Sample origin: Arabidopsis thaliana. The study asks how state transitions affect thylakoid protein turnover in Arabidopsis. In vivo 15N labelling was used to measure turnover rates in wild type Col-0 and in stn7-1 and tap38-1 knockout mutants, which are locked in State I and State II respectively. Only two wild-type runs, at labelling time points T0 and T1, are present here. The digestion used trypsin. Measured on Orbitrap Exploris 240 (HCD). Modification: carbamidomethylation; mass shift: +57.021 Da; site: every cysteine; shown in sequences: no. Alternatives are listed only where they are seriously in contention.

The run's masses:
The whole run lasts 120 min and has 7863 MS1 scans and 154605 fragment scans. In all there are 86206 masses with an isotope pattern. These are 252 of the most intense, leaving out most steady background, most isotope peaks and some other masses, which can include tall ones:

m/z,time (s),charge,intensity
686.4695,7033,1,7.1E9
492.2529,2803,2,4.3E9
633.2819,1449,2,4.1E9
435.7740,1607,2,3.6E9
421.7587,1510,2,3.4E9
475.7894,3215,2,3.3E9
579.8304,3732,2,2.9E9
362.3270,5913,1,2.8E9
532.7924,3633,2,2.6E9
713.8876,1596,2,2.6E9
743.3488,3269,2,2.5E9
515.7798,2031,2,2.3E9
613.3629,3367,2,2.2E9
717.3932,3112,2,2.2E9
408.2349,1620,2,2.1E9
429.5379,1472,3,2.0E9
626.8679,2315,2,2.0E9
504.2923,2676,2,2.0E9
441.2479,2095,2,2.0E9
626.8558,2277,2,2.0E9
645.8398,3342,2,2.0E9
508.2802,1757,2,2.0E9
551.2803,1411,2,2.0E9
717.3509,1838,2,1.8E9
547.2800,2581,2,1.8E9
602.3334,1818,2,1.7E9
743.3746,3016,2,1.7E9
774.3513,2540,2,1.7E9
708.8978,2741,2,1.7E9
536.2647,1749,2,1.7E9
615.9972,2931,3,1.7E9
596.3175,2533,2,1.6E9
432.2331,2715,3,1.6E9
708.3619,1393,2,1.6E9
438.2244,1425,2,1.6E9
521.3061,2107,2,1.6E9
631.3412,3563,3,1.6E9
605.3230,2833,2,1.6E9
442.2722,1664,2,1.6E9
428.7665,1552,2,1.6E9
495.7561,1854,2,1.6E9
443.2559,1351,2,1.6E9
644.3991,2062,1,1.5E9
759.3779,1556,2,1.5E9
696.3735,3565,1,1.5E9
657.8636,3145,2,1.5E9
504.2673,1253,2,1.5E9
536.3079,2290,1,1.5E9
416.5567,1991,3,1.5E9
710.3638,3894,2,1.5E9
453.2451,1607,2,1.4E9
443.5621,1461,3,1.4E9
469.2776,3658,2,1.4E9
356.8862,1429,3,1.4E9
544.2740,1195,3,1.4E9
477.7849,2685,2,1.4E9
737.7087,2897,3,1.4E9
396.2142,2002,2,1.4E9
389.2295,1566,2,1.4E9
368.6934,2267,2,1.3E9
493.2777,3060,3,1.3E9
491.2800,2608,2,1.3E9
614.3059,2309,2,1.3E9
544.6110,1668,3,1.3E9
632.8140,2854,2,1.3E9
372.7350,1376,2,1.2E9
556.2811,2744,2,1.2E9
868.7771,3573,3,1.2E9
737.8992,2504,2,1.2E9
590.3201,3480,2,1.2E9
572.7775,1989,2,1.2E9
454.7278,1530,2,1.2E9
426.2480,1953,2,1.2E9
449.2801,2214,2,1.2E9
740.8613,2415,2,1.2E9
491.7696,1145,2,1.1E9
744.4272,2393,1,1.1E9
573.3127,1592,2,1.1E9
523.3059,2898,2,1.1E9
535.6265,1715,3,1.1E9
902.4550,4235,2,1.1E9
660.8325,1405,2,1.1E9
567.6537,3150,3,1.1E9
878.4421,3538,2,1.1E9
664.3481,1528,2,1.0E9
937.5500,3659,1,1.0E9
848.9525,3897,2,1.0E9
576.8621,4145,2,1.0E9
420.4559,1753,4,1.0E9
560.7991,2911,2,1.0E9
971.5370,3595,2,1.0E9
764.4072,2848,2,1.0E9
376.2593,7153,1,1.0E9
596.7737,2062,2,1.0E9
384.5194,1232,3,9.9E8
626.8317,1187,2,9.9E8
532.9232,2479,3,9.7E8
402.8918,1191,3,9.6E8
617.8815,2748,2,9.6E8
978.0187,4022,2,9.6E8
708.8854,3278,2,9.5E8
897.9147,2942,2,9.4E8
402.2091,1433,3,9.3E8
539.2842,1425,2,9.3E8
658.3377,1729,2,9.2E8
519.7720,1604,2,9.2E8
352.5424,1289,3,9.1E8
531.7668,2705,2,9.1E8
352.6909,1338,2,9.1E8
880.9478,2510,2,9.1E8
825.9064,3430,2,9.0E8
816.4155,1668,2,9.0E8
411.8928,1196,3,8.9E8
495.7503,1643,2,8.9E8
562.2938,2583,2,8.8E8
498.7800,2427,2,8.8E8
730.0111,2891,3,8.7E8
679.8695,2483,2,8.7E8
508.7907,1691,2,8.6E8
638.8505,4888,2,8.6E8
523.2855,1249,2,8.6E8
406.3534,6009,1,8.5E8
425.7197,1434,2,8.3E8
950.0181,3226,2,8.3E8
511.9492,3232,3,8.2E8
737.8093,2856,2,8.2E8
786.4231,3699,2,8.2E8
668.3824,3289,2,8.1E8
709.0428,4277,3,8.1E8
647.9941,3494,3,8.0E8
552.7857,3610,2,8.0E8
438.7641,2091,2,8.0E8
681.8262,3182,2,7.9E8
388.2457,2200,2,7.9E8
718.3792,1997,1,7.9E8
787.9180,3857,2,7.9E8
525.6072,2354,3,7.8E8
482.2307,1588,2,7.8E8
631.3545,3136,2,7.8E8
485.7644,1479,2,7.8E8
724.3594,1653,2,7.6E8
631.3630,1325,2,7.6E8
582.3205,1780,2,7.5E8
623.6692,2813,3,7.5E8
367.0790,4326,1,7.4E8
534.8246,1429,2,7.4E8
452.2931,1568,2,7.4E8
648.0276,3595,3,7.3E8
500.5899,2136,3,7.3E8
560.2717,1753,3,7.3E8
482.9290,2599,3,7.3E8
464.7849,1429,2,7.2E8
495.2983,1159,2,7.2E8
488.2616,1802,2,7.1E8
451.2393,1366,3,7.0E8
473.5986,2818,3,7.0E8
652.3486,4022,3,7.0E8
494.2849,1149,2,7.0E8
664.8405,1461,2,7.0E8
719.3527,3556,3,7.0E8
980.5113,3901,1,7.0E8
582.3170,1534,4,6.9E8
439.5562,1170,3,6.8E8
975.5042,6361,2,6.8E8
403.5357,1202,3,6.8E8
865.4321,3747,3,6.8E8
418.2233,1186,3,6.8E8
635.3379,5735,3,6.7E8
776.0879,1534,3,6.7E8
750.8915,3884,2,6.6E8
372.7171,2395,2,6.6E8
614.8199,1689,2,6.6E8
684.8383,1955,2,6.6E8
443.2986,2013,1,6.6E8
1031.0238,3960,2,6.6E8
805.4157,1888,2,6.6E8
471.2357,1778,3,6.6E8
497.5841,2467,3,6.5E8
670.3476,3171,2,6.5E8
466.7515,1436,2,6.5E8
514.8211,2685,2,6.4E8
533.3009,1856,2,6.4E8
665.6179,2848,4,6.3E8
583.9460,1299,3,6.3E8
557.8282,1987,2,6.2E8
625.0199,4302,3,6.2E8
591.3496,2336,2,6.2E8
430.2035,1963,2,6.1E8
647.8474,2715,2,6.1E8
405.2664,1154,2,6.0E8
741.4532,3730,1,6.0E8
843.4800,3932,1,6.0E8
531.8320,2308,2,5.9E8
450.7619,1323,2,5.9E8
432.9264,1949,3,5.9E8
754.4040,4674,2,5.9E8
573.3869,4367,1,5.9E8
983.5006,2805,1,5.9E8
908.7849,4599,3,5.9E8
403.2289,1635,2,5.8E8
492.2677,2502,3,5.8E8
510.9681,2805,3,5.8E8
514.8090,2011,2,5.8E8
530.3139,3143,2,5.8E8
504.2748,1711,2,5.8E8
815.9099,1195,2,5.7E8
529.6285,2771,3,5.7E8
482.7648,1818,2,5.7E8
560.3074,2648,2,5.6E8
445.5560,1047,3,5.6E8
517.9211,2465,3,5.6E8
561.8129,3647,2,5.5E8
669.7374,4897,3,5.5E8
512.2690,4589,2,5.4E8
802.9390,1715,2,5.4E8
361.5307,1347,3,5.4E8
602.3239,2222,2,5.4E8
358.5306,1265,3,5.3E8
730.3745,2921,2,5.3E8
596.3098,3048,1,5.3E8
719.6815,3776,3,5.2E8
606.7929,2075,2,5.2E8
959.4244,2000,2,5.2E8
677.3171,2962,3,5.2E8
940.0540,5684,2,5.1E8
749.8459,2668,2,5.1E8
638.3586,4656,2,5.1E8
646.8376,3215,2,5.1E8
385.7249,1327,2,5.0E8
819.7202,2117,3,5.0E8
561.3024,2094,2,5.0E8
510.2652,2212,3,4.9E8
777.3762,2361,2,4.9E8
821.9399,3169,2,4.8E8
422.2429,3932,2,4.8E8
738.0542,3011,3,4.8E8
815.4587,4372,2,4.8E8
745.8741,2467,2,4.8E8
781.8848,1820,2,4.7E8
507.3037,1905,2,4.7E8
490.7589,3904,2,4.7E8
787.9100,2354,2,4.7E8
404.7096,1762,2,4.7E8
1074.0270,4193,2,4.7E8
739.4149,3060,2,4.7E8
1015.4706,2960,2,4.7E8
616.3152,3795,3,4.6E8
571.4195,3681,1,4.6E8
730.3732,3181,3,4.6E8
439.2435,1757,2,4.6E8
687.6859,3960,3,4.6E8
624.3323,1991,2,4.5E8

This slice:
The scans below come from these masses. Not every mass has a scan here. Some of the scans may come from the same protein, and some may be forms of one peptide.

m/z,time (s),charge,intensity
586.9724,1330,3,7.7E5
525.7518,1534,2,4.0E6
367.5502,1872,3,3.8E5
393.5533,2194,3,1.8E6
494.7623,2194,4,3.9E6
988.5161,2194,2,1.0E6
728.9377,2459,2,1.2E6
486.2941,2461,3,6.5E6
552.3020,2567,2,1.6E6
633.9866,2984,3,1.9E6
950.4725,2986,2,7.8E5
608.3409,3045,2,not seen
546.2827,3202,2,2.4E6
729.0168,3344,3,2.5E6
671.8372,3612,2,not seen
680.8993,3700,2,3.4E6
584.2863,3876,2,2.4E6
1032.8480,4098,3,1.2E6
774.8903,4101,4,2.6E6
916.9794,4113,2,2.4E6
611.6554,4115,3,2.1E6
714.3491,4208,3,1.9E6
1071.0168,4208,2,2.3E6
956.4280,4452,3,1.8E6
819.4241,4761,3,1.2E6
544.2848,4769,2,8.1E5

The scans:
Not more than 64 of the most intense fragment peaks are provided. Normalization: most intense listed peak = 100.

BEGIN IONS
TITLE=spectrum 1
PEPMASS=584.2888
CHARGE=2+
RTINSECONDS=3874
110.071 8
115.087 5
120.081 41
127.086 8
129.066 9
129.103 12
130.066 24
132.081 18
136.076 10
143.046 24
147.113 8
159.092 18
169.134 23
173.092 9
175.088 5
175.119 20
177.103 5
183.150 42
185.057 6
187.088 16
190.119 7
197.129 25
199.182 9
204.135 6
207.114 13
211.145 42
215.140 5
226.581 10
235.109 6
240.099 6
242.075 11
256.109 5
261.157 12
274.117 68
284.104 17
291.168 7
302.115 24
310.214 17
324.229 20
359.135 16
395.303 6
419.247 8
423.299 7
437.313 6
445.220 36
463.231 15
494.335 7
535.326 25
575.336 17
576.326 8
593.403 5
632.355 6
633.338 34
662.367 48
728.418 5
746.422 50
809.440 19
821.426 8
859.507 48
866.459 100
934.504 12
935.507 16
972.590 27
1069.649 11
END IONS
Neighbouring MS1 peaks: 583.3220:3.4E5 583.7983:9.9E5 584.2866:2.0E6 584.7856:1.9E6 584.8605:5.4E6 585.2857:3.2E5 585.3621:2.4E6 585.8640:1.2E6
Top candidate: DWGFSGVMLR (near certain)
Source protein: NADH dehydrogenase [ubiquinone] iron-sulfur protein 2 (NAD7, P93306)
Labelled peaks: 175.119 = y1; 419.247 = y3; 575.336 = y5; 662.367 = y6; 809.440 = y7; 866.459 = y8; 302.115 = b2; 359.135 = b3; 284.104 = b2-H2O; 274.117 = a2; 120.081 = Imm-F; 159.092 = Imm-W

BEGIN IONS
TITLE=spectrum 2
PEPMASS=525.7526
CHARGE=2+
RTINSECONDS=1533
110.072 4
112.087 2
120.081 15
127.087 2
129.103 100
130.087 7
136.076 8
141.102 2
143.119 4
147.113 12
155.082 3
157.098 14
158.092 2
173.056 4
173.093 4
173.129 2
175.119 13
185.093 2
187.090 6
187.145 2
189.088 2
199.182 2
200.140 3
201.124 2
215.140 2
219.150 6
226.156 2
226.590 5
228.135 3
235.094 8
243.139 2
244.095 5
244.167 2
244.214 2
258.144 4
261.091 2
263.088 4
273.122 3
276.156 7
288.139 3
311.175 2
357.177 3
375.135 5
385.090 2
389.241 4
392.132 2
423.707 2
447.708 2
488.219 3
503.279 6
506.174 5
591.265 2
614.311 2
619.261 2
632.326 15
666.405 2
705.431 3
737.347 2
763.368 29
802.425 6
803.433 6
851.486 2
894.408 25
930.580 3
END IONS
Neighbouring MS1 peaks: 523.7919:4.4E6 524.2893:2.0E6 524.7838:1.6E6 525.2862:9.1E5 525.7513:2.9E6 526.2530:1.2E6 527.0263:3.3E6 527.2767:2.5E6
Top candidate: GVMMENIEK (near certain)
Source protein: Vesicle-associated membrane protein 722 (VAMP722, P47192) (or a close relative)
Labelled peaks: 147.113 = y1; 276.156 = y2; 389.241 = y3; 503.279 = y4; 632.326 = y5; 763.368 = y6; 894.408 = y7; 447.708 = y7 2+; 157.098 = b2; 288.139 = b3; 130.087 = y1-NH3; 258.144 = y2-H2O; 243.139 = y4-H2O 2+; 614.311 = y5-H2O; 129.103 = a2; 200.140 = int. NI-CO; 228.135 = int. NI; 235.094 = int. MM-CO; 244.095 = int. EN; 261.091 = int. ME; 263.088 = int. MM; 357.177 = int. ENI; 375.135 = int. MEN; 392.132 = int. MME; 488.219 = int. MENI; 506.174 = int. MMEN

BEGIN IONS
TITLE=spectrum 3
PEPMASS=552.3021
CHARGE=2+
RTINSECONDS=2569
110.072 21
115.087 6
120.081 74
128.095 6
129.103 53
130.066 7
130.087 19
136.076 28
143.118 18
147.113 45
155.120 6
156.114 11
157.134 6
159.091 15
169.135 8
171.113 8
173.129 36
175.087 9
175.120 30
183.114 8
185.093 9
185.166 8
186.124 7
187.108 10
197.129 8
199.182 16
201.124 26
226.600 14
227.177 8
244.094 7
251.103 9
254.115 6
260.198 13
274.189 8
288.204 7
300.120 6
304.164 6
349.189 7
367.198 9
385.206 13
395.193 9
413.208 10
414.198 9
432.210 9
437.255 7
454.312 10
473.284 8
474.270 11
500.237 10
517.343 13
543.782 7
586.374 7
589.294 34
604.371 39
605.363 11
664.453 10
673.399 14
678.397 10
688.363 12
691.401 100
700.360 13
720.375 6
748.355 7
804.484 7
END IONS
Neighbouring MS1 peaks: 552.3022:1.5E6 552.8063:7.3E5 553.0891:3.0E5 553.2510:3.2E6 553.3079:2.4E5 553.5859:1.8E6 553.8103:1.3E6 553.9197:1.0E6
Top candidate: [Gln->pyro-Glu]-QTSLSSGSLIK (near certain)
Source protein: Hexokinase-1 (HXK1, Q42525)
Labelled peaks: 147.113 = y1; 260.198 = y2; 604.371 = y6; 691.401 = y7; 804.484 = y8; 300.120 = b3; 413.208 = b4; 500.237 = b5; 129.103 = y1-H2O; 130.087 = y1-NH3; 437.255 = y9-H2O 2+; 395.193 = b4-H2O; 185.093 = a2

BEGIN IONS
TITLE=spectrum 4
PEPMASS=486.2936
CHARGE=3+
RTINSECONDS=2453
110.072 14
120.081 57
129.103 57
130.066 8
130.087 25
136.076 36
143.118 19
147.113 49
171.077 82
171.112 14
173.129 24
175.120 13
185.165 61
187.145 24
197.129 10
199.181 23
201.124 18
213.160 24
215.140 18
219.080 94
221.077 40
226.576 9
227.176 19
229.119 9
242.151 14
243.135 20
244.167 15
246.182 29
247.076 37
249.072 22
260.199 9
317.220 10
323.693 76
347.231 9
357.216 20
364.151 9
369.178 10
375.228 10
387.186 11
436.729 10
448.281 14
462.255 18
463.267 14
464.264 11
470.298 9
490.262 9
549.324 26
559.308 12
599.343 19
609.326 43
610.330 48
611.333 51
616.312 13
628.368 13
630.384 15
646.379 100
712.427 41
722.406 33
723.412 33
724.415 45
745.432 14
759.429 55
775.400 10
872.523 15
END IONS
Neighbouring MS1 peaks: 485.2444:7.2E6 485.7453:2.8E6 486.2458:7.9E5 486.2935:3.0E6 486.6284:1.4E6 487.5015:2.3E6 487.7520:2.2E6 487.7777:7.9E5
Top candidate: IKDILEVPTTSLK (near certain)
Source protein: Hexokinase-1 (HXK1, Q42525)
Labelled peaks: 147.113 = y1; 260.199 = y2; 347.231 = y3; 448.281 = y4; 549.324 = y5; 646.379 = y6; 323.693 = y6 2+; 357.216 = b3; 470.298 = b4; 712.427 = b6; 599.343 = b11 2+; 129.103 = y1-H2O; 130.087 = y1-NH3; 628.368 = y6-H2O; 387.186 = int. PTTS

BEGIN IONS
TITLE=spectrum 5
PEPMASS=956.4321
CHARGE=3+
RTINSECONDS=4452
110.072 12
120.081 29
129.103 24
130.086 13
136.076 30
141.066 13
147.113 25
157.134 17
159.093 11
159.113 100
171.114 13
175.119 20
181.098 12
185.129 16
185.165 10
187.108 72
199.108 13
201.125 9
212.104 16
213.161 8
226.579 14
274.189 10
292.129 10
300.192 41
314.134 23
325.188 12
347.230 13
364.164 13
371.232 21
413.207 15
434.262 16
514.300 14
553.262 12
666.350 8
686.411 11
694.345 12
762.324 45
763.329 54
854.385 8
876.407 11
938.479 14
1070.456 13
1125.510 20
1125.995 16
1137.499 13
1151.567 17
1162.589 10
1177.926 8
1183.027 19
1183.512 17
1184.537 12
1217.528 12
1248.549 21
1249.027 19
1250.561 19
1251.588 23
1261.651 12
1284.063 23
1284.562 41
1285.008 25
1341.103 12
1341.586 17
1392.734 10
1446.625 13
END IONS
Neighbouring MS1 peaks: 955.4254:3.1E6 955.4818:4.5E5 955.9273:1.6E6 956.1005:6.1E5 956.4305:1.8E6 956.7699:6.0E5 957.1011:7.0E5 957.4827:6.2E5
Top candidate: SVIAMDGGLFEHYTQFSECMESSLK with an M+1 precursor (likely) / SVIAMDGGLFEHYTQ[Deamidated]FSECMESSLK (long shot)
Source protein: Hexokinase-1 (HXK1, Q42525)
Labelled peaks, assuming the first: 147.113 = y1; 347.230 = y3; 434.262 = y4; 694.345 = y6; 854.385 = y7; 1070.456 = y9; 1217.528 = y10; 1446.625 = y12; 1125.510 = y19 2+; 1183.027 = y20 2+; 1248.549 = y21 2+; 1284.063 = y22 2+; 187.108 = b2; 300.192 = b3; 371.232 = b4; 129.103 = y1-H2O; 130.086 = y1-NH3; 159.113 = a2; 157.134 = int. IA-CO; 171.114 = int. GL; 185.129 = int. IA; 185.165 = int. VI-CO; 201.125 = int. SL; 213.161 = int. VI; 110.072 = Imm-H; 120.081 = Imm-F; 136.076 = Imm-Y; 1284.562 = y22 2+ iso1

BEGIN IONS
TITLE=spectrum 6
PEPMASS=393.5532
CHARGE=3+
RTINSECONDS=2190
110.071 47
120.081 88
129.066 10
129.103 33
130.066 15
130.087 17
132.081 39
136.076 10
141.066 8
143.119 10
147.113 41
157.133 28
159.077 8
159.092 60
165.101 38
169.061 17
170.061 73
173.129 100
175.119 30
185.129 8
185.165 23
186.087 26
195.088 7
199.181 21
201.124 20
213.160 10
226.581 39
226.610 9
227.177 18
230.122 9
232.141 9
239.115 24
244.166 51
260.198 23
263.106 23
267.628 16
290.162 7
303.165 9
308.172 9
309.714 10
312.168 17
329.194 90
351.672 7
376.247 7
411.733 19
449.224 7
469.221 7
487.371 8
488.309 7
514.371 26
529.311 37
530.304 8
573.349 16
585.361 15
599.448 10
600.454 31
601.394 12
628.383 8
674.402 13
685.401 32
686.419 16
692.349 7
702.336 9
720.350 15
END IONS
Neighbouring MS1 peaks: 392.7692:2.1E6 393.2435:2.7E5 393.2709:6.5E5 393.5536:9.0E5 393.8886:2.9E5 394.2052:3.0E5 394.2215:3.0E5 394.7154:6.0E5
Top candidate: WGIHGVSLPGR (near certain)
Source protein: Probable inactive ATP-dependent zinc metalloprotease FTSHI 4, chloroplastic (FTSHI4, F4KF14)
Labelled peaks: 175.119 = y1; 232.141 = y2; 329.194 = y3; 165.101 = y3 2+; 529.311 = y5; 628.383 = y6; 685.401 = y7; 411.733 = y8 2+; 312.168 = y3-NH3; 308.172 = int. GIH; 110.071 = Imm-H; 159.092 = Imm-W

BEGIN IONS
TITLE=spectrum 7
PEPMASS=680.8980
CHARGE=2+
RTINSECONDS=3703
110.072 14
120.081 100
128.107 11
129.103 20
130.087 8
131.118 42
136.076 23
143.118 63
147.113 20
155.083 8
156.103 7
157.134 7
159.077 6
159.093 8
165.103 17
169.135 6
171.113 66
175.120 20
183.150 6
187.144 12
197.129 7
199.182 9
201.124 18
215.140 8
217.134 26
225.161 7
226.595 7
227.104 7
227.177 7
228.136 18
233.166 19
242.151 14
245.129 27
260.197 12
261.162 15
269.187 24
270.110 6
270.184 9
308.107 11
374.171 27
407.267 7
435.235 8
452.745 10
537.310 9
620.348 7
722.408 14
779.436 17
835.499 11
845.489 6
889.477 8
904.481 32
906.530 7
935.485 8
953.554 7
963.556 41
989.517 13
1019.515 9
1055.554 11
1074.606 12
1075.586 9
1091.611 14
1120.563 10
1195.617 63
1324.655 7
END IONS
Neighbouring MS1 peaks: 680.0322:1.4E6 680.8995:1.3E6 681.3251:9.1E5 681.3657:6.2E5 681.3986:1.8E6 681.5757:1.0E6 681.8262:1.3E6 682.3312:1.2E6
Top candidate: VAVQGALSDIFLK (near certain)
Source protein: hypothetical protein (AT9943_LOCUS8543, A0A7G2EFJ8)
Labelled peaks: 147.113 = y1; 260.197 = y2; 407.267 = y3; 722.408 = y6; 835.499 = y7; 906.530 = y8; 963.556 = y9; 1091.611 = y10; 171.113 = b2; 270.184 = b3; 129.103 = y1-H2O; 130.087 = y1-NH3; 537.310 = y10-H2O 2+; 143.118 = a2; 242.151 = int. GAL; 120.081 = Imm-F

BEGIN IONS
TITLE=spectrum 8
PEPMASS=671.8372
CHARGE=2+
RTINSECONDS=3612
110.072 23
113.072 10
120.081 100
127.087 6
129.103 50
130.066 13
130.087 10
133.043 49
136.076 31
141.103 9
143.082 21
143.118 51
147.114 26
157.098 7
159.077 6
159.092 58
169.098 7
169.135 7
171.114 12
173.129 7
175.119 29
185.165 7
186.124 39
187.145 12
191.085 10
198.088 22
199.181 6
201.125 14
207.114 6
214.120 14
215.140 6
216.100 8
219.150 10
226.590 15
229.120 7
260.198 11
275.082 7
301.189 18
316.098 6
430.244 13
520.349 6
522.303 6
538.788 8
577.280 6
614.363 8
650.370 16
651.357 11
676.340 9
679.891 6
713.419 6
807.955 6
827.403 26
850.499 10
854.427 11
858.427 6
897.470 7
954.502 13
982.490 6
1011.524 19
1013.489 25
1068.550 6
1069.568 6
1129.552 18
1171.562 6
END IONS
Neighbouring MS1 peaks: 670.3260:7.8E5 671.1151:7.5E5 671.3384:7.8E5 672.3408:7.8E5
Top candidate: NVFQCFVFGPK (near certain)
Source protein: hypothetical protein (AT9943_LOCUS14366, A0A7G2EX51)
Labelled peaks: 147.114 = y1; 301.189 = y3; 854.427 = y7; 982.490 = y8; 1129.552 = y9; 214.120 = b2; 129.103 = y1-H2O; 130.087 = y1-NH3; 430.244 = y4-H2O; 186.124 = a2; 120.081 = Imm-F; 133.043 = Imm-C(cam)

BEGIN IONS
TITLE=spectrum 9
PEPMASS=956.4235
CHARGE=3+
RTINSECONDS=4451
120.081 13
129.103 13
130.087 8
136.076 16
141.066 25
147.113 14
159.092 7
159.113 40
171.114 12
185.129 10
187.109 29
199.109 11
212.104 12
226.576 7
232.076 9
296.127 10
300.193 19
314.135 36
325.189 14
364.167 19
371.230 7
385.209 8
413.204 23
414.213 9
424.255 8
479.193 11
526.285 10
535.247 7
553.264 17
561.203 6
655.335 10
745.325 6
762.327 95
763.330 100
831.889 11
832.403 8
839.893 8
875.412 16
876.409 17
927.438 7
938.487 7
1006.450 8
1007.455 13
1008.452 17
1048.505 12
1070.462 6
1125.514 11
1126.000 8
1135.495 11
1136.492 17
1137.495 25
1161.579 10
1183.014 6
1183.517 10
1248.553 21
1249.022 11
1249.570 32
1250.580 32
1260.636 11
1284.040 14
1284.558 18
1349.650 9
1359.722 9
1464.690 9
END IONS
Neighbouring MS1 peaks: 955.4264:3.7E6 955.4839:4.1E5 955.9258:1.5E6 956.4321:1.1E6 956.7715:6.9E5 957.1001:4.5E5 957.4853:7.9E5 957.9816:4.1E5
Top candidate: SVIAMDGGLFEHYTQ[Deamidated]FSECMESSLK (likely) / SVIAMDGGLFEHYTQFSECMESSLK with an M+1 precursor (long shot)
Source protein: Hexokinase-1 (HXK1, Q42525)
Labelled peaks, assuming the first: 147.113 = y1; 1070.462 = y9; 1126.000 = y19 2+; 1183.517 = y20 2+; 1249.022 = y21 2+; 1284.558 = y22 2+; 187.109 = b2; 300.193 = b3; 371.230 = b4; 1007.455 = b18 2+; 129.103 = y1-H2O; 130.087 = y1-NH3; 159.113 = a2; 120.081 = Imm-F; 136.076 = Imm-Y

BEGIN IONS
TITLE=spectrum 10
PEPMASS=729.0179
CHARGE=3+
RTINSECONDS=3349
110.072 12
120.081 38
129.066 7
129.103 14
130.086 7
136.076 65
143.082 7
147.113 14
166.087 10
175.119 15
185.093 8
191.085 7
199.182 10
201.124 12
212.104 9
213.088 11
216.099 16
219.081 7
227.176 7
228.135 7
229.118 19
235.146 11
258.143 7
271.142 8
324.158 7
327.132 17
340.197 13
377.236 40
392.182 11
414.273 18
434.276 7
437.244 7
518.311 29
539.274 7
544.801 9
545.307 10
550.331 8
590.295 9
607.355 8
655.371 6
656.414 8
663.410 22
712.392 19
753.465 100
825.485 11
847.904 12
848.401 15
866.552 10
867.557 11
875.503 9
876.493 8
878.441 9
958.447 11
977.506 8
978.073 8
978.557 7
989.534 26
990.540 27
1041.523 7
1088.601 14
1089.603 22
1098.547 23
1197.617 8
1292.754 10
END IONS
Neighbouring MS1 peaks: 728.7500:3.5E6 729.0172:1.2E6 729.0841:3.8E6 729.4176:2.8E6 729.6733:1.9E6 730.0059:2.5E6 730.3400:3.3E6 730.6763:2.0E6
Top candidate: LDYVSMMAQEHAYSLAVEK (toss-up)
Source protein: NADH dehydrogenase [ubiquinone] iron-sulfur protein 2 (NAD7, P93306), if the peptide is right
Labelled peaks: 147.113 = y1; 847.904 = y15 2+; 229.118 = b2; 392.182 = b3; 129.103 = y1-H2O; 130.086 = y1-NH3; 258.143 = y2-H2O; 201.124 = a2; 110.072 = Imm-H; 136.076 = Imm-Y; 848.401 = y15 2+ iso1

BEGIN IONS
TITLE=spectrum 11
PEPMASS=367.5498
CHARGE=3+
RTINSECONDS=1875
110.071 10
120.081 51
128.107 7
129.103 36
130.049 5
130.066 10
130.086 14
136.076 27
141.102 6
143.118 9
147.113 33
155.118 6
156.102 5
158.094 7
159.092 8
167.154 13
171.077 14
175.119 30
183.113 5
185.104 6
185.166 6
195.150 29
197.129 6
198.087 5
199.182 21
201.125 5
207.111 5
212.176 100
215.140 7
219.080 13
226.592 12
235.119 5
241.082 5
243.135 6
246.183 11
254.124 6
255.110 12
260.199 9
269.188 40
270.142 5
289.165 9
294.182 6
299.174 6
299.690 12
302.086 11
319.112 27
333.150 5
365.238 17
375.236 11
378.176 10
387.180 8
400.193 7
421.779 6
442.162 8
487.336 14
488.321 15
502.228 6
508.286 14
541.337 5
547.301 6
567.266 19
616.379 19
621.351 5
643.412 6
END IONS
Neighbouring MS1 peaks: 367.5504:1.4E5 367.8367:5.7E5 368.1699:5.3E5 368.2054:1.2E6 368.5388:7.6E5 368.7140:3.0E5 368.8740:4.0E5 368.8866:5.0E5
Top candidate: EELLEALKR (very likely)
Source protein: Probable inactive ATP-dependent zinc metalloprotease FTSHI 4, chloroplastic (FTSHI4, F4KF14)
Labelled peaks: 175.119 = y1; 487.336 = y4; 616.379 = y5; 365.238 = y6 2+; 421.779 = y7 2+; 158.094 = y1-NH3; 299.690 = y5-H2O 2+; 241.082 = b2-H2O

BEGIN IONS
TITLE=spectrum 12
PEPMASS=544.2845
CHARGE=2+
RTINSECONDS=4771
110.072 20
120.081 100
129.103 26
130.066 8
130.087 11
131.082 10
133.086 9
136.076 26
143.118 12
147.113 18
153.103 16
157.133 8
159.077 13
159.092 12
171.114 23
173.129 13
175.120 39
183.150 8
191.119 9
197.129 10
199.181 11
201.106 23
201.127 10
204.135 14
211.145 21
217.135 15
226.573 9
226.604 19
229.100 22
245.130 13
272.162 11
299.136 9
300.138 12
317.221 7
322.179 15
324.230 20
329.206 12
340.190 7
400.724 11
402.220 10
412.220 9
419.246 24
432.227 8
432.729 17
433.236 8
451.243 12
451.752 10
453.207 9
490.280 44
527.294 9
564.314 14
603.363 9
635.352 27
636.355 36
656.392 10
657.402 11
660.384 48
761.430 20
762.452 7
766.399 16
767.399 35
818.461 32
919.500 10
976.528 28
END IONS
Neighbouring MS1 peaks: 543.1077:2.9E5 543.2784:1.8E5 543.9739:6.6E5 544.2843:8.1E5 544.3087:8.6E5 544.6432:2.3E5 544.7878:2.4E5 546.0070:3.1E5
Top candidate: [Gln->pyro-Glu]-QIPMAFLER (near certain)
Source protein: Vesicle-associated membrane protein 722 (VAMP722, P47192) (or a close relative)
Labelled peaks: 175.120 = y1; 564.314 = y4; 635.352 = y5; 766.399 = y6; 432.227 = y7 2+; 976.528 = y8; 322.179 = b3; 197.129 = a2; 300.138 = int. PMA; 120.081 = Imm-F

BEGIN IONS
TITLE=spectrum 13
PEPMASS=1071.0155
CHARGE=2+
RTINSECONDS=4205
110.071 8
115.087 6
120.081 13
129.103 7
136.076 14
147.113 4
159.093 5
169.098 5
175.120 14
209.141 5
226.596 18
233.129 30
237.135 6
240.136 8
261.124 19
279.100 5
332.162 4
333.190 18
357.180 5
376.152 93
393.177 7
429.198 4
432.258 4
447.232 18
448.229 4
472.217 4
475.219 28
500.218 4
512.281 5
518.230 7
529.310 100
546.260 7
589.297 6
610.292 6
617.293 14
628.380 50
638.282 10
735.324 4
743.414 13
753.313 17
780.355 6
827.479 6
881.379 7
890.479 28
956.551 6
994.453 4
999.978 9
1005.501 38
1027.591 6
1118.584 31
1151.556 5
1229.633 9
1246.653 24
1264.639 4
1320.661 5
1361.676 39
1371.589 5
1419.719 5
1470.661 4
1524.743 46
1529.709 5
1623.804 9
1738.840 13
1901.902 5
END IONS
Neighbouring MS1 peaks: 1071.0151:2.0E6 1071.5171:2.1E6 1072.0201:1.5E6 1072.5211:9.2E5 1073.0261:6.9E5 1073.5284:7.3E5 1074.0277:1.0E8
Top candidate: AAPYDVYDQLDFDVPVGTR (near certain)
Source protein: NADH dehydrogenase [ubiquinone] iron-sulfur protein 2 (NAD7, P93306)
Labelled peaks: 175.120 = y1; 333.190 = y3; 432.258 = y4; 529.310 = y5; 628.380 = y6; 743.414 = y7; 890.479 = y8; 1005.501 = y9; 1118.584 = y10; 1246.653 = y11; 1361.676 = y12; 1524.743 = y13; 1623.804 = y14; 1738.840 = y15; 1901.902 = y16; 999.978 = y17 2+; 240.136 = b3; 518.230 = b5; 617.293 = b6; 780.355 = b7; 512.281 = y5-NH3; 1229.633 = y11-NH3; 500.218 = b5-H2O; 115.087 = a2; 589.297 = a6; 169.098 = int. AP; 233.129 = int. PY-CO; 261.124 = int. PY; 279.100 = int. YD; 332.162 = int. APY; 357.180 = int. DQL; 376.152 = int. PYD; 475.219 = int. PYDV; 638.282 = int. PYDVY; 753.313 = int. PYDVYD; 120.081 = Imm-F; 136.076 = Imm-Y

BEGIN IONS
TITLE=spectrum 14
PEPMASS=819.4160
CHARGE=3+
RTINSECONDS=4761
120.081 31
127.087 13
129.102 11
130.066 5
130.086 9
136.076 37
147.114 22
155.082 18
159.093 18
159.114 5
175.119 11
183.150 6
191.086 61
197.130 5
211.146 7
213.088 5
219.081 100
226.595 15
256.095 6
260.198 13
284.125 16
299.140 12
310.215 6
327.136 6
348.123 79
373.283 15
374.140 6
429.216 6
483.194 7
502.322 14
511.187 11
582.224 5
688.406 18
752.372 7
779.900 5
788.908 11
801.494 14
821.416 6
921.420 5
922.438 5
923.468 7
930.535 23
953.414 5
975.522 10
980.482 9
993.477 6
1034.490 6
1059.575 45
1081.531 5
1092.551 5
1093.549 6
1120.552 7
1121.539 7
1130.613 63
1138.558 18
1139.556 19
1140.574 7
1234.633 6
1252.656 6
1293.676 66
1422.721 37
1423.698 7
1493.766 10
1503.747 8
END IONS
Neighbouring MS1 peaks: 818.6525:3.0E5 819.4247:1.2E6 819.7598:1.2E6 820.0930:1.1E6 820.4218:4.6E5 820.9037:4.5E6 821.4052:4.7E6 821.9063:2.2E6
Top candidate: YYNPDVVAAVILGTGTNAAYVER (very likely)
Source protein: Hexokinase-1 (HXK1, Q42525)
Labelled peaks: 175.119 = y1; 923.468 = y8; 980.482 = y9; 1081.531 = y10; 1138.558 = y11; 327.136 = b2; 922.438 = b8; 993.477 = b9; 1092.551 = b10; 1120.552 = y11-H2O; 1121.539 = y11-NH3; 1234.633 = y12-NH3; 299.140 = a2; 136.076 = Imm-Y; 1093.549 = b10 iso1; 1139.556 = y11 iso1

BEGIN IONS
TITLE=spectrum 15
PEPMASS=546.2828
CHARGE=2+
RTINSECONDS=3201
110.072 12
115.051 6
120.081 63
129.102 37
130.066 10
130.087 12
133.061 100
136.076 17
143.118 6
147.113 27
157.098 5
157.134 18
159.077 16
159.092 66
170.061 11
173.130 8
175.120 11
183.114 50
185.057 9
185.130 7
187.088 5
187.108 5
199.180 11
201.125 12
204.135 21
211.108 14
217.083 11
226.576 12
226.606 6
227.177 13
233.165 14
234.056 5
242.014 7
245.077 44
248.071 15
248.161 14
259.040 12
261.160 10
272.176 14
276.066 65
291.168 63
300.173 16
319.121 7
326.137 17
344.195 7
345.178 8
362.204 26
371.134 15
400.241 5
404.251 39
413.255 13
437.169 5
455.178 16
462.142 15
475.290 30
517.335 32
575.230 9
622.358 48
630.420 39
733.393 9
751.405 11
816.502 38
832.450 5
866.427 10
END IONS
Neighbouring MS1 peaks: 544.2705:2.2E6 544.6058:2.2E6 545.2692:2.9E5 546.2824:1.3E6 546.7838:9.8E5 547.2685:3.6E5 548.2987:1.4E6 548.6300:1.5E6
Top candidate: DCWLIISGK (near certain)
Source protein: Cytochrome b5 isoform E (CYTB5-E, Q42342)
Labelled peaks: 147.113 = y1; 204.135 = y2; 291.168 = y3; 404.251 = y4; 517.335 = y5; 630.420 = y6; 816.502 = y7; 276.066 = b2; 462.142 = b3; 575.230 = b4; 129.102 = y1-H2O; 130.087 = y1-NH3; 187.108 = y2-NH3; 400.241 = y7-NH3 2+; 248.071 = a2; 413.255 = int. WLI; 159.092 = Imm-W

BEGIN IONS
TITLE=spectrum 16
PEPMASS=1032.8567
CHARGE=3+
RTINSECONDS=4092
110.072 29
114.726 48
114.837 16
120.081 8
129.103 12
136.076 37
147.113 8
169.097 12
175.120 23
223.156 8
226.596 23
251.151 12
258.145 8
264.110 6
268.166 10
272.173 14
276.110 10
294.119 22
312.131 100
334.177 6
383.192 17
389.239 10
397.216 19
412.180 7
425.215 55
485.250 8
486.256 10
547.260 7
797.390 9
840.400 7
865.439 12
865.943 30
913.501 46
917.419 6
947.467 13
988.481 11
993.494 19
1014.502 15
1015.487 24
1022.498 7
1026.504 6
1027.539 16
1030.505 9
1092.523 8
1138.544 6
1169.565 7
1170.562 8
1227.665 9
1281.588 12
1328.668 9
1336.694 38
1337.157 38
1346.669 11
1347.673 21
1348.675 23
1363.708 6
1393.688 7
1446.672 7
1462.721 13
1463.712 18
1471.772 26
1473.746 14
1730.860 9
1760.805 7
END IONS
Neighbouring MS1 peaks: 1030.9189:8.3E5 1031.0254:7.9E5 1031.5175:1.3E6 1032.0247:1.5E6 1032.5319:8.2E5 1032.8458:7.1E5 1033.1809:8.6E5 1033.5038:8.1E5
Top candidate: SSHLPLTEFDHTLDFESLNPGEQILEK (very likely)
Source protein: Hexokinase-1 (HXK1, Q42525)
Labelled peaks: 147.113 = y1; 389.239 = y3; 913.501 = y8; 1027.539 = y9; 1227.665 = y11; 312.131 = b3; 425.215 = b4; 865.439 = b8; 797.390 = b14 2+; 1092.523 = b19 2+; 1169.565 = b21 2+; 129.103 = y1-H2O; 258.145 = y2-H2O; 294.119 = b3-H2O; 1026.504 = b18-H2O 2+; 412.180 = int. PGEQ; 110.072 = Imm-H; 120.081 = Imm-F

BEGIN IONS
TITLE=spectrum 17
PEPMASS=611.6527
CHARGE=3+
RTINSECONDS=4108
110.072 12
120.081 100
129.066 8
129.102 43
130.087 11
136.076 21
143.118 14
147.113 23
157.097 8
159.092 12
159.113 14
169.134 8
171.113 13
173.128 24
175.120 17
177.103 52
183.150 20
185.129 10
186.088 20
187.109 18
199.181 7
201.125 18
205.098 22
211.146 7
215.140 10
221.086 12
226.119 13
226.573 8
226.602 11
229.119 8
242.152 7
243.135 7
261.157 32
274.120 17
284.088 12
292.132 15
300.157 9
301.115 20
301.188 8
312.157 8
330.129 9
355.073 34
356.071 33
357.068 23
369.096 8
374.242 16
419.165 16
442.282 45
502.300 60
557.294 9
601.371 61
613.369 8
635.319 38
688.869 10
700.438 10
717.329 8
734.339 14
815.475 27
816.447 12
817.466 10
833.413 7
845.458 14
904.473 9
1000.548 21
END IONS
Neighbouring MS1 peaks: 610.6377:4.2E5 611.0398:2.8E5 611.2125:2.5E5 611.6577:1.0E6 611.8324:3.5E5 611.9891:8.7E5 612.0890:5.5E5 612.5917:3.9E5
Top candidate: GFSIEEAVGQDVVGALNK (near certain)
Source protein: Hexokinase-1 (HXK1, Q42525)
Labelled peaks: 147.113 = y1; 261.157 = y2; 374.242 = y3; 502.300 = y5; 601.371 = y6; 301.188 = y6 2+; 700.438 = y7; 815.475 = y8; 1000.548 = y10; 205.098 = b2; 292.132 = b3; 734.339 = b7; 833.413 = b8; 129.102 = y1-H2O; 130.087 = y1-NH3; 274.120 = b3-H2O; 177.103 = a2; 129.066 = int. GA; 143.118 = int. AV-CO; 157.097 = int. VG; 171.113 = int. AV; 173.128 = int. SI-CO; 185.129 = int. AL; 186.088 = int. GQ; 201.125 = int. SI; 215.140 = int. IE-CO; 242.152 = int. GAL; 243.135 = int. IE; 300.157 = int. EAV; 301.115 = int. GQD; 330.129 = int. EEA; 120.081 = Imm-F

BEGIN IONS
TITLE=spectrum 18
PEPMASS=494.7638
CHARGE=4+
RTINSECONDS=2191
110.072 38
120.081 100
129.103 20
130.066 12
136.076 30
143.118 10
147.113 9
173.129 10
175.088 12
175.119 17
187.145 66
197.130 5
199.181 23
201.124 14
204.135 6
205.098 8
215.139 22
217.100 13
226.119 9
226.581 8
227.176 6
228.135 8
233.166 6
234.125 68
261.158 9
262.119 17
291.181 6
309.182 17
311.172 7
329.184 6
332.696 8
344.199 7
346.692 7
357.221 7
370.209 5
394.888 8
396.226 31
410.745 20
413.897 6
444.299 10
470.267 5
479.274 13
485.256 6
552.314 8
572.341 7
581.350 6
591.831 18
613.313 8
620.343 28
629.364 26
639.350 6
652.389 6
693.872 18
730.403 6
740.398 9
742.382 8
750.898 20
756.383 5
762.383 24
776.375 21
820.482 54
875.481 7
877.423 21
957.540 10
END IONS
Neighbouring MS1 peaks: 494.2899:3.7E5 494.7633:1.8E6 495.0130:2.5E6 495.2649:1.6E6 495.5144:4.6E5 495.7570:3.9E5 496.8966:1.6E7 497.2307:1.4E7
Top candidate: NFTLNFGPQHPAAHGVLR (near certain)
Source protein: NADH dehydrogenase [ubiquinone] iron-sulfur protein 2 (NAD7, P93306)
Labelled peaks: 175.119 = y1; 444.299 = y4; 581.350 = y5; 291.181 = y5 2+; 652.389 = y6; 820.482 = y8; 410.745 = y8 2+; 957.540 = y9; 479.274 = y9 2+; 591.831 = y11 2+; 394.888 = y11 3+; 620.343 = y12 2+; 413.897 = y12 3+; 693.872 = y13 2+; 750.898 = y14 2+; 262.119 = b2; 742.382 = y14-NH3 2+; 776.375 = b7-H2O; 234.125 = a2; 187.145 = int. TL-CO; 197.130 = int. TL-H2O; 205.098 = int. FG; 215.139 = int. TL; 226.119 = int. PQ; 228.135 = int. LN; 311.172 = int. TLN-H2O; 329.184 = int. TLN; 110.072 = Imm-H; 120.081 = Imm-F

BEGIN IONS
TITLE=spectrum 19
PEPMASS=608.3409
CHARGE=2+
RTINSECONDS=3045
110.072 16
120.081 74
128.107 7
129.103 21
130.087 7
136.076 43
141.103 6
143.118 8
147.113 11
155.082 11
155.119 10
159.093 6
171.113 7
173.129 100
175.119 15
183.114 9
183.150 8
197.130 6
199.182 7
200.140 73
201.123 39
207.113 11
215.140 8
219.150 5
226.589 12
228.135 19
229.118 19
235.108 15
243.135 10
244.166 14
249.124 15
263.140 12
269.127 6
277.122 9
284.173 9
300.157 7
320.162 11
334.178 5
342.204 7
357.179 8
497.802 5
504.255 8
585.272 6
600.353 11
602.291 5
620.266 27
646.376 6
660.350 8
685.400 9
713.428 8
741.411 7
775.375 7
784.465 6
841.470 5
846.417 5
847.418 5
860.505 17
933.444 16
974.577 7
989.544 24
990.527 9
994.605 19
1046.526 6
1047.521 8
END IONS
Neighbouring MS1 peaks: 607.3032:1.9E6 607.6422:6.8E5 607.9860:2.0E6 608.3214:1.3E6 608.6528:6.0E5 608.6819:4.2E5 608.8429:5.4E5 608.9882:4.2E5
Top candidate: DILEVPTTSLK (long shot)
Source protein: Hexokinase-1 (HXK1, Q42525), if the peptide is right
Labelled peaks: 147.113 = y1; 646.376 = y6; 229.118 = b2; 342.204 = b3; 129.103 = y1-H2O; 130.087 = y1-NH3; 201.123 = a2
Likely co-fragmented peptide: TVYAVELLSADGVGYHK (3+), giving 284.173 = y2; 504.255 = y4; 660.350 = y6; 775.375 = y7; 933.444 = y9; 1046.526 = y10

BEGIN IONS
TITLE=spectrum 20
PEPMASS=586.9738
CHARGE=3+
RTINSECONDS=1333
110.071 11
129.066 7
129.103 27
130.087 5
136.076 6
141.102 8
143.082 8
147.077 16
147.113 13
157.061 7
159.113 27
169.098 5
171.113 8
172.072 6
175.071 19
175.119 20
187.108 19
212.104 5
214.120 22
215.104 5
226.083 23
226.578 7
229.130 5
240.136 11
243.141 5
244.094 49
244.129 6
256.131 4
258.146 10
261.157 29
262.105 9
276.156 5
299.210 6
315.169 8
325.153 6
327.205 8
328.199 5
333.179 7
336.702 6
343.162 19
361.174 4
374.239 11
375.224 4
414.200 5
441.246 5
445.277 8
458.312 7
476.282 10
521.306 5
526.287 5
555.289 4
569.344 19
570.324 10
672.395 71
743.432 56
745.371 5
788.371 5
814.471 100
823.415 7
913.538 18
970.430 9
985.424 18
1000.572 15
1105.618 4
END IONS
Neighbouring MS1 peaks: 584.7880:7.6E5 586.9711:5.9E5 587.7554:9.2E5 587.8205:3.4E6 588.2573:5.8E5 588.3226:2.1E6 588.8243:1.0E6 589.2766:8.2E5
Top candidate: LGVCSHGDVIYRPSAK (likely) / LRNDNISVENTELNK (long shot)
Source protein: Lung seven transmembrane receptor family protein (At1g72480, Q9C9E6), if the peptide is right
Labelled peaks, assuming the first: 147.113 = y1; 1105.618 = y10; 745.371 = y13 2+; 823.415 = y15 2+; 171.113 = b2; 129.103 = y1-H2O; 130.087 = y1-NH3; 110.071 = Imm-H; 136.076 = Imm-Y
Likely co-fragmented peptide: SSSVAAPVTVEK (2+), giving 175.071 = b2; 262.105 = b3; 276.156 = y2; 361.174 = b4; 375.224 = y3; 672.395 = y6; 743.432 = y7; 814.471 = y8; 913.538 = y9; 1000.572 = y10

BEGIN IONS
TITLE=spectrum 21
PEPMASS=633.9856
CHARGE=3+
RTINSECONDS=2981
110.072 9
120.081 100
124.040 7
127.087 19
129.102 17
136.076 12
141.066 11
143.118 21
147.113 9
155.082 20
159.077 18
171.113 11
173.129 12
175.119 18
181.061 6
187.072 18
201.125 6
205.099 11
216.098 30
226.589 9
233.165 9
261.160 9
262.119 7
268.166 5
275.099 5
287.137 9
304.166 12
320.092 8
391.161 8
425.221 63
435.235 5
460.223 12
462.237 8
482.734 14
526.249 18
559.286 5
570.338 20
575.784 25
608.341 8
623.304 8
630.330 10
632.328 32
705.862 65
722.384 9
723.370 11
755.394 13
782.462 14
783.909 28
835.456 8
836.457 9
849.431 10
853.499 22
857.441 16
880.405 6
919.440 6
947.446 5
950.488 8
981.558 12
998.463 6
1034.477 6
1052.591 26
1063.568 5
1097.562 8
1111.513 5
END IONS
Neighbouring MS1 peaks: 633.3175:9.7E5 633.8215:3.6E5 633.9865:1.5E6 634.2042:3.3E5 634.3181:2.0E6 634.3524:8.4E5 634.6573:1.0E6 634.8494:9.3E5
Top candidate: GEFGVFLVSN[Deamidated]GSNRPYR (near certain)
Source protein: NADH dehydrogenase [ubiquinone] iron-sulfur protein 2 (NAD7, P93306)
Labelled peaks: 175.119 = y1; 435.235 = y3; 849.431 = y7; 425.221 = y7 2+; 482.734 = y8 2+; 526.249 = y9 2+; 575.784 = y10 2+; 632.328 = y11 2+; 705.862 = y12 2+; 755.394 = y13 2+; 783.909 = y14 2+; 857.441 = y15 2+; 187.072 = b2; 391.161 = b4; 1034.477 = b10-NH3; 159.077 = a2; 205.099 = int. FG; 233.165 = int. FL-CO; 261.160 = int. FL; 304.166 = int. FGV; 120.081 = Imm-F; 136.076 = Imm-Y

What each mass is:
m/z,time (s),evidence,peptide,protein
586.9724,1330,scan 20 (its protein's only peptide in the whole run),LGVCSHGDVIYRPSAK (uncertain),"Lung seven transmembrane receptor family protein (Q9C9E6), if the peptide is right (rests on one peptide)"
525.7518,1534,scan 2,GVMMENIEK,VAMP722 (or a close relative)
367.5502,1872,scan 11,EELLEALKR,FTSHI4
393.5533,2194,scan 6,WGIHGVSLPGR,FTSHI4
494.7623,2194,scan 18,NFTLNFGPQHPAAHGVLR,NAD7
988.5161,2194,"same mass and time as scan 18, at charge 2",NFTLNFGPQHPAAHGVLR,NAD7
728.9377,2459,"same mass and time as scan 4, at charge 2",IKDILEVPTTSLK,HXK1
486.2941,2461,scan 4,IKDILEVPTTSLK,HXK1
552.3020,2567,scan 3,[Gln->pyro-Glu]-QTSLSSGSLIK,HXK1
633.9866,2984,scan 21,GEFGVFLVSN[Deamidated]GSNRPYR,NAD7
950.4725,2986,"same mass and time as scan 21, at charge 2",GEFGVFLVSN[Deamidated]GSNRPYR,NAD7
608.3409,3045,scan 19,DILEVPTTSLK (only a guess),"HXK1, if the peptide is right"
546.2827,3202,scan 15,DCWLIISGK,CYTB5-E
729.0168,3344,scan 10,LDYVSMMAQEHAYSLAVEK (uncertain),"NAD7, if the peptide is right"
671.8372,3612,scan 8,NVFQCFVFGPK,hypothetical protein (A0A7G2EX51)
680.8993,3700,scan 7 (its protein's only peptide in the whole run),VAVQGALSDIFLK,hypothetical protein (A0A7G2EFJ8) (rests on one peptide)
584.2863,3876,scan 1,DWGFSGVMLR,NAD7
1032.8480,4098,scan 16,SSHLPLTEFDHTLDFESLNPGEQILEK,HXK1
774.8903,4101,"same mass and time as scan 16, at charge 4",SSHLPLTEFDHTLDFESLNPGEQILEK,HXK1
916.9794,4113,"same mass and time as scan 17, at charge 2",GFSIEEAVGQDVVGALNK,HXK1
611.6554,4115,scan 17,GFSIEEAVGQDVVGALNK,HXK1
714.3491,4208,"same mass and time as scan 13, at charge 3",AAPYDVYDQLDFDVPVGTR,NAD7
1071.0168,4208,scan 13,AAPYDVYDQLDFDVPVGTR,NAD7
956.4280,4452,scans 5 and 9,SVIAMDGGLFEHYTQFSECMESSLK with an M+1 precursor (uncertain),HXK1
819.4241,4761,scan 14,YYNPDVVAAVILGTGTNAAYVER,HXK1
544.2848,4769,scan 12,[Gln->pyro-Glu]-QIPMAFLER,VAMP722 (or a close relative)

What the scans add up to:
- Scans 1, 13, 18 and 21: 4 peptides of NADH dehydrogenase [ubiquinone] iron-sulfur protein 2 (NAD7, P93306). These scans cover residues 10-27, 216-225, 236-254 and 336-352 of its 394 residues. Scan 10 may belong here too.
- Scans 2 and 12: 2 peptides of Vesicle-associated membrane protein 722 (VAMP722, P47192). These scans cover residues 76-84 and 143-151 of its 221 residues. Each could also come from a close relative.
- Scans 3, 4, 5, 9, 14, 16 and 17: 6 peptides of Hexokinase-1 (HXK1, Q42525). These scans cover residues 182-192, 196-213, 240-262, 290-316, 378-390 and 434-458 of its 496 residues. Scan 19 may belong here too.
- Scans 6 and 11: 2 peptides of Probable inactive ATP-dependent zinc metalloprotease FTSHI 4, chloroplastic (FTSHI4, F4KF14). These scans cover residues 553-561 and 778-788 of its 855 residues.